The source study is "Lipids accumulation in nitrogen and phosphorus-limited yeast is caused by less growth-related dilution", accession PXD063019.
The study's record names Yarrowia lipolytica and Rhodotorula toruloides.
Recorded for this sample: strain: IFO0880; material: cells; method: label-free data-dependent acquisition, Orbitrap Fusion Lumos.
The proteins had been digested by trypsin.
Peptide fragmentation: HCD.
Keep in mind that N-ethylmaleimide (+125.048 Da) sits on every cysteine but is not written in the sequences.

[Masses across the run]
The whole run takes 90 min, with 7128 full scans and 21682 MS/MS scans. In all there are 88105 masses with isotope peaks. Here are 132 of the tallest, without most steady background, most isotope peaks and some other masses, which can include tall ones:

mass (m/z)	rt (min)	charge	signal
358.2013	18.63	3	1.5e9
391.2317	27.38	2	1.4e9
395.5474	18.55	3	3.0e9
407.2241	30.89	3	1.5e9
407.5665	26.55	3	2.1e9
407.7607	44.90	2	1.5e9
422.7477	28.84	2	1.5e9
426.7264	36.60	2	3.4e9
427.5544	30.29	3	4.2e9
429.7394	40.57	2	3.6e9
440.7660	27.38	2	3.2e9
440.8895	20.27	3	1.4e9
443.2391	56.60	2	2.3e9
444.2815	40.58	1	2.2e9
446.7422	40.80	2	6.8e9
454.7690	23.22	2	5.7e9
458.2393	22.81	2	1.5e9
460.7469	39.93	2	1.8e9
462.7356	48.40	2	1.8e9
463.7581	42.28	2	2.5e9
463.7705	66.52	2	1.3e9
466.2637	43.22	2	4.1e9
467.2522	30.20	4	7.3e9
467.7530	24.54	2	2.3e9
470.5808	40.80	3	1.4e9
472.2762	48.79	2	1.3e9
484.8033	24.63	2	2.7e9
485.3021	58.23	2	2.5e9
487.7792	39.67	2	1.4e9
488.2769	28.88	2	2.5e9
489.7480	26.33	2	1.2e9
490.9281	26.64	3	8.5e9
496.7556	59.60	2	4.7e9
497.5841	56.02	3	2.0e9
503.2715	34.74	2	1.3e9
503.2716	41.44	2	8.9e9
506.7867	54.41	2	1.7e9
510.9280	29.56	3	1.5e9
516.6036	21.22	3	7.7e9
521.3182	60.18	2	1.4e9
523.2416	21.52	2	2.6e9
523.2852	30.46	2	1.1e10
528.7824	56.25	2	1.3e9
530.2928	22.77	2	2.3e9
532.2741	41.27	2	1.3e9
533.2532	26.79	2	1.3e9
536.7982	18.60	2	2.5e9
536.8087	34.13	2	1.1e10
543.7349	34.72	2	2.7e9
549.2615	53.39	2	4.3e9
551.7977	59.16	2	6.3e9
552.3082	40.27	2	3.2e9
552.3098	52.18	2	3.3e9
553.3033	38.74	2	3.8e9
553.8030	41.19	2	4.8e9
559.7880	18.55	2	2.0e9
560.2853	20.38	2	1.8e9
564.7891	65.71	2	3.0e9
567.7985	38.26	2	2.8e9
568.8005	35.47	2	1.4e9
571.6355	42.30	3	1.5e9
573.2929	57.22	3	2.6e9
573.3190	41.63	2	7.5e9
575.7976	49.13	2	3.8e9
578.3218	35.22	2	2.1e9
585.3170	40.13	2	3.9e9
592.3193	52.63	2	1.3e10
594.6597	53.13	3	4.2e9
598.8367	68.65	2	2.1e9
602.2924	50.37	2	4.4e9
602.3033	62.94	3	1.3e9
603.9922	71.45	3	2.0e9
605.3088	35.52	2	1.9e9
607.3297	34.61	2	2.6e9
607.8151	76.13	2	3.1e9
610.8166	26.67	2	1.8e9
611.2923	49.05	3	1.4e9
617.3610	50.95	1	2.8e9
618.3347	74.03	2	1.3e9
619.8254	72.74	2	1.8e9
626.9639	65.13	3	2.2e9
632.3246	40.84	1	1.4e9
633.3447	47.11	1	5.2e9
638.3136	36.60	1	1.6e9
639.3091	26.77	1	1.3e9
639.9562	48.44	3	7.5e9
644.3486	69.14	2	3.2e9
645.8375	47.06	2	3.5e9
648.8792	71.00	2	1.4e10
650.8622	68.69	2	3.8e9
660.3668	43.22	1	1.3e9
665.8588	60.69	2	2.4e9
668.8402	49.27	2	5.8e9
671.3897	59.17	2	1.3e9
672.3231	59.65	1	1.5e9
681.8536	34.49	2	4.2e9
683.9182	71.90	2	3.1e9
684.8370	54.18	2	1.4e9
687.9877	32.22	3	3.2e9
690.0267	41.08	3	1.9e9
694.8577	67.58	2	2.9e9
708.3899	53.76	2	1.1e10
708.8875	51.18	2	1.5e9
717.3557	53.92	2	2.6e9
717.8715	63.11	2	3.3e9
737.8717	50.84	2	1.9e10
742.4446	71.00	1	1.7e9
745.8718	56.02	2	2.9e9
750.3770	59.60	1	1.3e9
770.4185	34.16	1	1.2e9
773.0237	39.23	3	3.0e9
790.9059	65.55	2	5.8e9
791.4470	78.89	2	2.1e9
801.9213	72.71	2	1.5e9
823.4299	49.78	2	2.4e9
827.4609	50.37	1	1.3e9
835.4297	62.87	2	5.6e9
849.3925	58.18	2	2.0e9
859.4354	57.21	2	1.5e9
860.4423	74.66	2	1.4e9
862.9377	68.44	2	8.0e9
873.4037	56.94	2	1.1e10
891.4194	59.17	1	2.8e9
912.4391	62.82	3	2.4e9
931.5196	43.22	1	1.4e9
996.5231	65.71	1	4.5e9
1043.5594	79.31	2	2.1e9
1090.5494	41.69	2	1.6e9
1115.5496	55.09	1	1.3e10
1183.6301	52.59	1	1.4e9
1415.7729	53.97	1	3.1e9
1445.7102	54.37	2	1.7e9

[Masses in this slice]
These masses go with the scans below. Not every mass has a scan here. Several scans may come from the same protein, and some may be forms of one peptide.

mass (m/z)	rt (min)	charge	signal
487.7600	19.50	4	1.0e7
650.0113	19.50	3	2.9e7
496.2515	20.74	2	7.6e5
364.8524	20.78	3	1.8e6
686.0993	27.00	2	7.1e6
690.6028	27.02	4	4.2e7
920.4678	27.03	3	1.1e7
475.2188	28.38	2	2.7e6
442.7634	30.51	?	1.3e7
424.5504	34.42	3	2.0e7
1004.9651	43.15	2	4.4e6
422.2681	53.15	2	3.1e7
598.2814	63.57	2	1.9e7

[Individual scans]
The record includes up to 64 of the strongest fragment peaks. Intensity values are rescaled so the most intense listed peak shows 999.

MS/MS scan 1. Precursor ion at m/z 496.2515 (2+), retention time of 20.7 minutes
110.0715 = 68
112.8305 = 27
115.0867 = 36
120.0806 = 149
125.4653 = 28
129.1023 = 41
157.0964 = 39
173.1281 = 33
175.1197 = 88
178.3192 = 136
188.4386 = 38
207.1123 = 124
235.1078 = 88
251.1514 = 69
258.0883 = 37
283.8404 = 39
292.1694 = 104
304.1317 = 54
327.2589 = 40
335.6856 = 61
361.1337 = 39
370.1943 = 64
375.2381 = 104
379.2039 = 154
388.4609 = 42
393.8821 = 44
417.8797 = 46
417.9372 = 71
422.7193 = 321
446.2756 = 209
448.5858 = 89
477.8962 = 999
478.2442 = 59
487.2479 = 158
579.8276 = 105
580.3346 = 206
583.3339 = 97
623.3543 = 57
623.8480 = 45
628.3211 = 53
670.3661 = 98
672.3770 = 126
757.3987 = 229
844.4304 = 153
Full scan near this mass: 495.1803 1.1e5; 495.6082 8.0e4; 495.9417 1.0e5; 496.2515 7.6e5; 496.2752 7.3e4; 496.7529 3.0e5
Matched peaks: y1 +R = 175.12; y3 +SL = 375.24; y4 +A = 446.28; y5 +H = 583.33; y5++ = 292.17; y6 +S = 670.37; y6++ = 335.69; y7 +S = 757.40; y7++ = 379.20; y8 +S = 844.43; y8++ = 422.72; b2 +FS = 235.11; y7-H2O++ = 370.19; b3-H2O = 304.13; a2 = 207.11; prec-H2O++ = 487.25; immonium H = 110.07; immonium F = 120.08
Assignment: FSSSHASLR
Estimated probability: 0.99
Protein: Uncharacterized protein (FGENESH: predicted gene_8.84, A0A0K3CHH2)

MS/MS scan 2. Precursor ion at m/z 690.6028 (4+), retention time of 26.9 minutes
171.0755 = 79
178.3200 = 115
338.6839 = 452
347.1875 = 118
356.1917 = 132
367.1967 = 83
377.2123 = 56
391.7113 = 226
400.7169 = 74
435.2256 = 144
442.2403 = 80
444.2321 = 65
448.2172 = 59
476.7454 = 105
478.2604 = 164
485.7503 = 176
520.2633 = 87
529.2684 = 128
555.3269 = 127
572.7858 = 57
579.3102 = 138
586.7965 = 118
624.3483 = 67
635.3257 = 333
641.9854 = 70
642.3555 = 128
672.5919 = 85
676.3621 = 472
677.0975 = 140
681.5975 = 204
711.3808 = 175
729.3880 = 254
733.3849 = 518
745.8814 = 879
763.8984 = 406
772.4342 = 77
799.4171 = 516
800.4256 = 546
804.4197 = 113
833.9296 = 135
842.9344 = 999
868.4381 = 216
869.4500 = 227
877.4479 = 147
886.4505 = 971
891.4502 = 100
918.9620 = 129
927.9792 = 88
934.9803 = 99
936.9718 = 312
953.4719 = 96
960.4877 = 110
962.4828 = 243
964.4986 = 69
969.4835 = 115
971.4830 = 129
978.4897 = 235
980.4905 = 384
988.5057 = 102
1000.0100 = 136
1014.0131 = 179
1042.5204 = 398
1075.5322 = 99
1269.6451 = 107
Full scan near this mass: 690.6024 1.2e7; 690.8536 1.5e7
Matched peaks: y3 +TTR = 377.21; y4 +T = 478.26; y5 +T = 579.31; y6 +P = 676.36; y6++ = 338.68; y7 +G = 733.38; y7++ = 367.20; y8 +A = 804.42; y9 +S = 891.45; y10 +S = 978.49; y12++ +PP = 586.80; y13 +P = 1269.65; y13++ = 635.33; y15++ +TR = 763.90; y16++ +A = 799.42; y18++ +SS = 886.45; y19++ +T = 936.97; y20++ +S = 980.49; y27+++ = 868.44; b4 = 442.24; b5 +L = 555.33; b6 +S = 642.36; b7 +S = 729.39; b8 +A = 800.43; b8++ = 400.72; b9++ +S = 444.23; b10 +T = 988.51; b11 +S = 1075.53; b15++ = 745.88; b17++ +PP = 842.93; b19++ +PS = 934.98; b21++ +SA = 1014.01; b22++ +G = 1042.52; y18-H2O++ = 877.45; b6-H2O = 624.35; b7-H2O = 711.38; b7-H2O++ = 356.19; b8-H2O++ = 391.71; b9-H2O = 869.45; b9-H2O++ = 435.23; b10-NH3 = 971.48; b10-H2O++ = 485.75; b11-H2O++ = 529.27; b12-H2O++ = 572.79; b17-H2O++ = 833.93; b20-H2O++ = 969.48; a8 = 772.43
Assignment: RPSTLSSASTSSATRPPPSSAGPTTTTR
Estimated probability: 0.99
Protein: BY PROTMAP: gi|647401328|emb|CDR47500.1| RHTO0S14e04324g1_1 [Rhodosporidium toruloides] (FGENESH: predicted gene_2.675, A0A0K3CAS6)

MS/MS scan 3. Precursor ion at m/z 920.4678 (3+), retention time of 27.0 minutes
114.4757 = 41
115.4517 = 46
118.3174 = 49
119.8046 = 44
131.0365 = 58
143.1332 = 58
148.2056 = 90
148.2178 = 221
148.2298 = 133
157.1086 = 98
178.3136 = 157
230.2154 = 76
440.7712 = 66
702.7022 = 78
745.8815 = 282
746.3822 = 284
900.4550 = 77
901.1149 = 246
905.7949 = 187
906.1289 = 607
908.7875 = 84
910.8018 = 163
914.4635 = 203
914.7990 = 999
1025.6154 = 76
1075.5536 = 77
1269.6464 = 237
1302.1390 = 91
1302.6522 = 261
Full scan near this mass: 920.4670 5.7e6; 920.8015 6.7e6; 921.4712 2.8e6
The same neutral mass as scan 2, in a different charge state and at about the same time. The peaks in common include scan 2's b11, b15++ and y13.
Matched peaks: y13 = 1269.65; y27++ = 1302.14; b11 = 1075.55; b15++ = 745.88; y1-H2O = 157.11; prec-H2O+++ = 914.46; prec-NH3+++ = 914.80; b15++ 13C = 746.38
Assignment: RPSTLSSASTSSATRPPPSSAGPTTTTR
Estimated probability: 0.60
Other contenders: another sequence or form 0.40
Protein: BY PROTMAP: gi|647401328|emb|CDR47500.1| RHTO0S14e04324g1_1 [Rhodosporidium toruloides] (FGENESH: predicted gene_2.675, A0A0K3CAS6), if the peptide is right

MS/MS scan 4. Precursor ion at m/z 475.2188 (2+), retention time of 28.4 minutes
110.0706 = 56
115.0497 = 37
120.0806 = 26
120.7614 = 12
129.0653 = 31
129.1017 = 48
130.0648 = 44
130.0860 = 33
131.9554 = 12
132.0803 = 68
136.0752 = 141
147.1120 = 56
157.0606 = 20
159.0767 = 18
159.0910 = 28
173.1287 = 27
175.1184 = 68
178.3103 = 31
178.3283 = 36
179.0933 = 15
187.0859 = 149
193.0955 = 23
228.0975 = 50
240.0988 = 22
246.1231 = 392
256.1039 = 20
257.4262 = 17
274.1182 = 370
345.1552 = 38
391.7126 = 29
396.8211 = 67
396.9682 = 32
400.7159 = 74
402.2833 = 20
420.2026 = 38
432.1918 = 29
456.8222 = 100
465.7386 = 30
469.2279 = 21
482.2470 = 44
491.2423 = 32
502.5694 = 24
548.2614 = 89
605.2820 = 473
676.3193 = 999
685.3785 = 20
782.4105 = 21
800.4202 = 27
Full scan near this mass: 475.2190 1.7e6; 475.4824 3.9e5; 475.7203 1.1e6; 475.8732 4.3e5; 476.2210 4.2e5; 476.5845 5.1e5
Matched peaks: y1 +R = 175.12; y4 +GGM = 420.20; y5 +A = 491.24; y5++ = 246.12; y6 +G = 548.26; y7 +G = 605.28; y8 +A = 676.32; b2 +SW = 274.12; b3 +A = 345.16; int(GG) = 115.05; int(AG) = 129.07; immonium W = 159.09
Assignment: SWAGGAGGMR
Estimated probability: 0.99
Protein: Site-specific DNA-methyltransferase (Rt10032_c21g6443, A0A511KRC2)

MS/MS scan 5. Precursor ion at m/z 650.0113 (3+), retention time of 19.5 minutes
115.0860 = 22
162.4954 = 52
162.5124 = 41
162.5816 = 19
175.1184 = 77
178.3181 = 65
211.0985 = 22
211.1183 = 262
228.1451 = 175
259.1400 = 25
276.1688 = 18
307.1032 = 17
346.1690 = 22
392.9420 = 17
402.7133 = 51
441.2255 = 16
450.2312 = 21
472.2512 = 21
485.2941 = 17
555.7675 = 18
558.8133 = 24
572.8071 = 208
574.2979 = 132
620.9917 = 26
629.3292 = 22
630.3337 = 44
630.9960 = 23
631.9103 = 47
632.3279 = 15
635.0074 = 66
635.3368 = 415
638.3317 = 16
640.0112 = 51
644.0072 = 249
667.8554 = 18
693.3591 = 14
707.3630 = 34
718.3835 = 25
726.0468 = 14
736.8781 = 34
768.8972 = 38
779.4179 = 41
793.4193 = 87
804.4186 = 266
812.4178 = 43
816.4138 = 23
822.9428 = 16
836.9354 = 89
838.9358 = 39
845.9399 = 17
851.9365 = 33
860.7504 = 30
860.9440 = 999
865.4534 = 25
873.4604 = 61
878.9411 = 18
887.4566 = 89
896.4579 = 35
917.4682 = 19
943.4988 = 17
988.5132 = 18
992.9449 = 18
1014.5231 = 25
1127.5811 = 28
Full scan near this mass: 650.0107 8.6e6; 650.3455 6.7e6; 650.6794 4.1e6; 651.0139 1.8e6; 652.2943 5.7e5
Matched peaks: y1 +R = 175.12; y2 +T = 276.17; y7 = 707.36; y8 +P = 804.42; y8++ = 402.71; y13++ = 667.86; y14++ +T = 718.38; y15++ +T = 768.90; y16++ +S = 812.42; y17++ +P = 860.94; y17+++ = 574.30; b2 +AR = 228.15; b8 = 816.41; b9 +T = 917.47; b10 +A = 988.51; b11++ +R = 572.81; b14++ +PGS = 693.36; b15++ +S = 736.88; b16++ +L = 793.42; b17++ +S = 836.94; b18++ +T = 887.46; y2-NH3 = 259.14; y3-NH3 = 346.17; y6-H2O = 632.33; y9-NH3 = 943.50; y9-NH3++ = 472.25; y10-NH3 = 1014.52; y17-H2O++ = 851.94; b2-NH3 = 211.12; b9-H2O++ = 450.23; b11-NH3 = 1127.58; b18-NH3++ = 878.94; prec-H2O+++ = 644.01
Assignment: ARPSTTTTTARPGSSLSTR
Estimated probability: 0.99
Protein: BY PROTMAP: gi|647401328|emb|CDR47500.1| RHTO0S14e04324g1_1 [Rhodosporidium toruloides] (FGENESH: predicted gene_2.675, A0A0K3CAS6)

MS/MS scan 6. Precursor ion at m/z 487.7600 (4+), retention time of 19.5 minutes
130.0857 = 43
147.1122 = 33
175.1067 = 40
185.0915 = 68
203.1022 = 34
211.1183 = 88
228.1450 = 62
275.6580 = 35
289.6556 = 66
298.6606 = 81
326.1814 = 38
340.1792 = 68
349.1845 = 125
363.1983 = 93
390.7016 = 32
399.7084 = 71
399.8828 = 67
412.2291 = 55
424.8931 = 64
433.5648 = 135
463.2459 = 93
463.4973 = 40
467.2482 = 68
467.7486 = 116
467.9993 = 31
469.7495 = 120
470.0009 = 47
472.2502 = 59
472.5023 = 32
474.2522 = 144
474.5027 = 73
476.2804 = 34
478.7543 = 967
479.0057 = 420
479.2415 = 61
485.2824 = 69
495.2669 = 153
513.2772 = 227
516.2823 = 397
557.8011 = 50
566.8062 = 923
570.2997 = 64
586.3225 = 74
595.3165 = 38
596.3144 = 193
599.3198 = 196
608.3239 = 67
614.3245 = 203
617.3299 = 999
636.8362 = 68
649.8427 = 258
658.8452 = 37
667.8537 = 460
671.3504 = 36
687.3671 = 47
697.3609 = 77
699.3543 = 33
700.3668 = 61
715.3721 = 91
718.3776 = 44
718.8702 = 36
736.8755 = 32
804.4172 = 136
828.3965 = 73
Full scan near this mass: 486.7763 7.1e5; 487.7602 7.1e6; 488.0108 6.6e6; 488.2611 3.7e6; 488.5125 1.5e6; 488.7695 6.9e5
The same neutral mass as scan 5, at another charge and at about the same time. Shared peaks include scan 5's b2, b15++, y8, y13++ and y14++.
Matched peaks: y3 +STR = 363.20; y4 +L = 476.28; y8 = 804.42; y10++ +AR = 516.28; y11++ +T = 566.81; y12++ +T = 617.33; y13++ +T = 667.85; y14++ +T = 718.38; y18++++ = 470.00; b2 +AR = 228.15; b4 +PS = 412.23; b5 +T = 513.28; b6 +T = 614.32; b7 +T = 715.37; b13++ = 649.84; b13+++ = 433.56; b15++ +SS = 736.88; y9-NH3++ = 472.25; y11-H2O++ = 557.80; y12-H2O++ = 608.32; y13-H2O++ = 658.85; b2-NH3 = 211.12; b5-H2O = 495.27; b6-H2O = 596.31; b6-H2O++ = 298.66; b7-H2O = 697.36; b7-H2O++ = 349.18; b8-H2O++ = 399.71; a5 = 485.28; int(TT-CO) = 175.11; int(PS) = 185.09; int(TT) = 203.10
Assignment: ARPSTTTTTARPGSSLSTR
Estimated probability: 0.99
Protein: BY PROTMAP: gi|647401328|emb|CDR47500.1| RHTO0S14e04324g1_1 [Rhodosporidium toruloides] (FGENESH: predicted gene_2.675, A0A0K3CAS6)

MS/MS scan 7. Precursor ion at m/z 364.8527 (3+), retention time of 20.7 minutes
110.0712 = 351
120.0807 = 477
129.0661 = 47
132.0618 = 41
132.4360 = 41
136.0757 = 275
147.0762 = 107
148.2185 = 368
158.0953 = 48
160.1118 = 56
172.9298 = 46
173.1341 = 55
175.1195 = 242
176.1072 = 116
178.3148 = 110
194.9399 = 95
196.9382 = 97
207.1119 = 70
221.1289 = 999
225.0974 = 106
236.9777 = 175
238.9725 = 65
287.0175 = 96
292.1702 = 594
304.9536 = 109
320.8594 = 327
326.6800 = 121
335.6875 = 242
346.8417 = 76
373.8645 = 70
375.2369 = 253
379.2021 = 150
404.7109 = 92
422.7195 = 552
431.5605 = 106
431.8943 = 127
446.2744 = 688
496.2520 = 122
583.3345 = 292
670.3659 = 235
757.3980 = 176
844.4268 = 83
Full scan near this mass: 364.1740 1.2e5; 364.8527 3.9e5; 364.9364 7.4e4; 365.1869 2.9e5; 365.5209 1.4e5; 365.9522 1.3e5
Against scan 1, this peptide measures about 101.05 Da heavier. The peaks in common include scan 1's y5, y5++, y6, y6++, y7, y7++, y8 and y8++.
Matched peaks: y1 +R = 175.12; y3 +SL = 375.24; y4 +A = 446.27; y5 +H = 583.33; y5++ = 292.17; y6 +S = 670.37; y6++ = 335.69; y7 +S = 757.40; y7++ = 379.20; y8 +S = 844.43; y8++ = 422.72; y9++ +F = 496.25; y1-NH3 = 158.10; y6-H2O++ = 326.68; a2 = 221.13; int(SH) = 225.10; immonium H = 110.07; immonium F = 120.08
Assignment: TFSSSHASLR
Estimated probability: 0.99
Protein: Uncharacterized protein (FGENESH: predicted gene_8.84, A0A0K3CHH2)

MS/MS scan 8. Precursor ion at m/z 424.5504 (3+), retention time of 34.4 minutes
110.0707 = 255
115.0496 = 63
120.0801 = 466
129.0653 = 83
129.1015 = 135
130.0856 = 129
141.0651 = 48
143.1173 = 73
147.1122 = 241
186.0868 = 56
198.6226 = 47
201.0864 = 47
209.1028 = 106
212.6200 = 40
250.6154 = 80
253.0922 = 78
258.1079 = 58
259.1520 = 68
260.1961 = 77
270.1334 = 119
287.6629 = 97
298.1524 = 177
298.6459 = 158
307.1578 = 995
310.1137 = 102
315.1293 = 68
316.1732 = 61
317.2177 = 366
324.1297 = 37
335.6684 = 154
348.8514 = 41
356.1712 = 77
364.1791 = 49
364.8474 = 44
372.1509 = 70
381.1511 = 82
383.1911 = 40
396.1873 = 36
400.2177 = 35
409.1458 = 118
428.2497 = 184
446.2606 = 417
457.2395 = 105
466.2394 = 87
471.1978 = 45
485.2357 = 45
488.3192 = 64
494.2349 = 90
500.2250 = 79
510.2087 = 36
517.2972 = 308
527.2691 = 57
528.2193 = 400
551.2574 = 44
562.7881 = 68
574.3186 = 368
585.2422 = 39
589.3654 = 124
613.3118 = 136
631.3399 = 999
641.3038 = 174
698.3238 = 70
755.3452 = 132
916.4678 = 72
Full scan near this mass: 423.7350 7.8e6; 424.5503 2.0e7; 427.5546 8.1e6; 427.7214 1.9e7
Matched peaks: y1 +K = 147.11; y2 +I = 260.20; y3 +G = 317.22; y4 +E = 446.26; y5 +A = 517.30; y5++ = 259.15; y6 +G = 574.32; y6++ = 287.66; y7 +G = 631.34; y7++ = 316.17; y10 +DGL = 916.47; y11++ +H = 527.27; y12++ +A = 562.79; b3 +FAH = 356.17; b4 +D = 471.20; b5 +G = 528.22; b6 +L = 641.30; b7 +G = 698.32; b8 +G = 755.35; y1-H2O = 129.10; y1-NH3 = 130.09; y4-H2O = 428.25; b5-H2O = 510.21; a5 = 500.23; a6 = 613.31; int(GG) = 115.05; int(GA) = 129.07; int(GGA) = 186.09; int(AE) = 201.09; int(AH) = 209.10; int(HD) = 253.09; int(GAE) = 258.11; int(HDG) = 310.11; int(GGAE) = 315.13; int(AHD) = 324.13; int(AHDG) = 381.15; immonium H = 110.07; immonium F = 120.08
Assignment: FAHDGLGGAEGIK
Estimated probability: 0.99
Protein: Putative Molybdopterin cofactor (AAT19DRAFT_15692, A0A2T0A4J5)

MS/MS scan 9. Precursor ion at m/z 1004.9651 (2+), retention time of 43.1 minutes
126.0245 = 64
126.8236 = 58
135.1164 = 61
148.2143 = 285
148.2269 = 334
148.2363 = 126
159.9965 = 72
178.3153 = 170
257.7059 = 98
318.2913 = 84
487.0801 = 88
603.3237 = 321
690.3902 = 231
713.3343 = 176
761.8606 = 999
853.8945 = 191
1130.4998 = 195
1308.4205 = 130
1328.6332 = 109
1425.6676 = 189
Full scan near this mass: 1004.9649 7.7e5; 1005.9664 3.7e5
Matched peaks: y5 = 603.32; y10 = 1130.50; y12 +PT = 1328.63; y13 +P = 1425.67; y13++ = 713.33; y14++ +P = 761.86; y16++ +PS = 853.89
Assignment: SQSPSPPPTPDAEDPYAPR
Estimated probability: 0.90
Protein: Dolichyl-phosphate-mannose--protein mannosyltransferase (RHTO0S_02e14356g, A0A061AIL4)

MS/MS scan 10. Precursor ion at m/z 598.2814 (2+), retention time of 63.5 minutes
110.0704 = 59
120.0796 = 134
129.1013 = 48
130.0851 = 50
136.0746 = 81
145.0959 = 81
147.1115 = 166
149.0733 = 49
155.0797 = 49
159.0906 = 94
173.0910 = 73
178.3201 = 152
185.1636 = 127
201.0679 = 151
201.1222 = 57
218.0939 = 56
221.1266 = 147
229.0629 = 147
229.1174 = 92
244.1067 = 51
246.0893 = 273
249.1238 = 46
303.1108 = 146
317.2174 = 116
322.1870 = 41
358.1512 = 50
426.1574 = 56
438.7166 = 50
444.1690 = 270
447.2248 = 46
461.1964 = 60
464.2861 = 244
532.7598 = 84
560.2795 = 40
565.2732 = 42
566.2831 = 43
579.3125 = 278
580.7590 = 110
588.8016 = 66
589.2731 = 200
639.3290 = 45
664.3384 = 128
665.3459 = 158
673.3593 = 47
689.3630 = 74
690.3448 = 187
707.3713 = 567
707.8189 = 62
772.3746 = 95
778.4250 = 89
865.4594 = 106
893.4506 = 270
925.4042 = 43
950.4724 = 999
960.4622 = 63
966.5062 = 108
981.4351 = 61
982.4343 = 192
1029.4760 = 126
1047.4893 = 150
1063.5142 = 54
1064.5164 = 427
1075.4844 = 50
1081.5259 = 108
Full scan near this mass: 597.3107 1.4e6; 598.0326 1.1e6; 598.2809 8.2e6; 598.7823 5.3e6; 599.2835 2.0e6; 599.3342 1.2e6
Matched peaks: y1 +K = 147.11; y3 +GI = 317.22; y4 +F = 464.29; y5 +D = 579.31; y6 +Q = 707.37; y7 +W = 893.45; y7++ = 447.22; y8 +G = 950.47; y9 +N = 1064.52; y9++ = 532.76; b2 +MN = 246.09; b3 +G = 303.11; y1-H2O = 129.10; y1-NH3 = 130.09; y6-H2O = 689.36; y6-NH3 = 690.34; y7-NH3++ = 438.72; y9-NH3 = 1047.49; b2-NH3 = 229.06; a2 = 218.09; prec-H2O++ = 589.27; int(GW) = 244.11; int(NGW) = 358.15; immonium F = 120.08; immonium W = 159.09
Assignment: MNGWQDFGIK
Estimated probability: 0.99
Protein: Dolichyl-phosphate-mannose--protein mannosyltransferase (RHTO0S_02e14356g, A0A061AIL4)

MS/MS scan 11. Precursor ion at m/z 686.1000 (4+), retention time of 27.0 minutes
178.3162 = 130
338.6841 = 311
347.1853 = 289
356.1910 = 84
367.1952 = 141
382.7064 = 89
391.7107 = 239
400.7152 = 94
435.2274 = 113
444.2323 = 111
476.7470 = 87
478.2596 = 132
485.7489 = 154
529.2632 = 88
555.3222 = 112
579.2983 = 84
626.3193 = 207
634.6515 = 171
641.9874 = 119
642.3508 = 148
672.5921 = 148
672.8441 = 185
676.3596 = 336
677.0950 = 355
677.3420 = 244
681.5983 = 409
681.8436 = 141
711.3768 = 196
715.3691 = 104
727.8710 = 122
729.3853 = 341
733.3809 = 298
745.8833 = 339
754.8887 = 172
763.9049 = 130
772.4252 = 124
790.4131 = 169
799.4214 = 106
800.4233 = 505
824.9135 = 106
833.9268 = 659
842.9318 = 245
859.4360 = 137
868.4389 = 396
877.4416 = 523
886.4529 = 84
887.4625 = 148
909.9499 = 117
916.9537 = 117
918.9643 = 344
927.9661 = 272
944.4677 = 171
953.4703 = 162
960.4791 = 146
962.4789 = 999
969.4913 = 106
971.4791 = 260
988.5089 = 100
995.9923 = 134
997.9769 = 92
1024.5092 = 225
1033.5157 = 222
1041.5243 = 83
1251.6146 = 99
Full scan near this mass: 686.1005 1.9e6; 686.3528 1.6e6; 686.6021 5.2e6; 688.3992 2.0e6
Matched peaks: y4 = 478.26; y6 +PT = 676.36; y6++ = 338.68; y7 +G = 733.38; y7++ = 367.20; y10 +S(-h2o)SA = 960.48; y11++ +P = 529.26; y13 +PP = 1251.61; y13++ = 626.32; y15++ +TR = 754.89; y16++ +A = 790.41; y17++ +S = 833.93; y18++ +S = 877.44; y19++ +T = 927.97; y20++ +S = 971.48; b5 = 555.32; b6 +S = 642.35; b7 +S = 729.39; b8 +A = 800.42; b8++ = 400.72; b9 +S = 887.46; b9++ = 444.23; b10 +T = 988.51; b15++ = 745.88; b17++ +PP = 842.93; b20++ +PS(-h2o)S = 969.49; b22++ +AG = 1033.52; y7-H2O = 715.37; y17-H2O++ = 824.91; y18-H2O++ = 868.44; y19-H2O++ = 918.96; y20-H2O++ = 962.48; y22-H2O++ = 1041.52; b7-H2O = 711.38; b7-H2O++ = 356.19; b8-H2O++ = 391.71; b9-H2O++ = 435.23; b10-H2O++ = 485.75; b19-H2O++ = 916.95; b21-H2O++ = 995.99; b22-H2O++ = 1024.51; a8 = 772.43; prec-H2O++++ = 681.60; prec-NH3++++ = 681.84
Assignment: RPSTLSSASTSSATRPPPS(-h2o)SAGPTTTTR
Estimated probability: 0.45
Other contenders: RPSTLSSASTSSATRPPPSS(-h2o)AGPTTTTR 0.45
Protein: BY PROTMAP: gi|647401328|emb|CDR47500.1| RHTO0S14e04324g1_1 [Rhodosporidium toruloides] (FGENESH: predicted gene_2.675, A0A0K3CAS6)

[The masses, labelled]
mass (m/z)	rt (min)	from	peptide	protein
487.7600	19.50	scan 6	ARPSTTTTTARPGSSLSTR	BY PROTMAP: gi|647401328|emb|CDR47500.1| RHTO0S14e04324g1_1 [Rhodosporidium toruloides] (A0A0K3CAS6)
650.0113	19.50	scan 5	ARPSTTTTTARPGSSLSTR	BY PROTMAP: gi|647401328|emb|CDR47500.1| RHTO0S14e04324g1_1 [Rhodosporidium toruloides] (A0A0K3CAS6)
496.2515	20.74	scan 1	FSSSHASLR	Uncharacterized protein (A0A0K3CHH2)
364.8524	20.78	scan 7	TFSSSHASLR	Uncharacterized protein (A0A0K3CHH2)
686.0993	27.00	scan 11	RPSTLSSASTSSATRPPPS(-h2o)SAGPTTTTR (site uncertain)	BY PROTMAP: gi|647401328|emb|CDR47500.1| RHTO0S14e04324g1_1 [Rhodosporidium toruloides] (A0A0K3CAS6)
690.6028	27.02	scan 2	RPSTLSSASTSSATRPPPSSAGPTTTTR	BY PROTMAP: gi|647401328|emb|CDR47500.1| RHTO0S14e04324g1_1 [Rhodosporidium toruloides] (A0A0K3CAS6)
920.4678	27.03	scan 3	RPSTLSSASTSSATRPPPSSAGPTTTTR (uncertain)	BY PROTMAP: gi|647401328|emb|CDR47500.1| RHTO0S14e04324g1_1 [Rhodosporidium toruloides] (A0A0K3CAS6), if the peptide is right
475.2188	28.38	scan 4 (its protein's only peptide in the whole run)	SWAGGAGGMR	Site-specific DNA-methyltransferase (A0A511KRC2) (rests on one peptide)
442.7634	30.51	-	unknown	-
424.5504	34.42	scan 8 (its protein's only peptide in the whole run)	FAHDGLGGAEGIK	Putative Molybdopterin cofactor (A0A2T0A4J5) (rests on one peptide)
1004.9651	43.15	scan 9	SQSPSPPPTPDAEDPYAPR	Dolichyl-phosphate-mannose--protein mannosyltransferase (A0A061AIL4)
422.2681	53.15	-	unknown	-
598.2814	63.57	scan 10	MNGWQDFGIK	Dolichyl-phosphate-mannose--protein mannosyltransferase (A0A061AIL4)

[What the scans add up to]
- Scans 1 and 7: 2 peptides of Uncharacterized protein (FGENESH: predicted gene_8.84, A0A0K3CHH2). These scans cover residues 186-195 of its 783 residues.
- Scans 2, 5, 6 and 11: 2 peptides of BY PROTMAP: gi|647401328|emb|CDR47500.1| RHTO0S14e04324g1_1 [Rhodosporidium toruloides] (FGENESH: predicted gene_2.675, A0A0K3CAS6). These scans cover residues 215-242 and 301-319 of its 995 residues. Scan 3 may belong here too.
- Scans 9 and 10: 2 peptides of Dolichyl-phosphate-mannose--protein mannosyltransferase (RHTO0S_02e14356g, A0A061AIL4). These scans cover residues 18-36 and 698-707 of its 858 residues.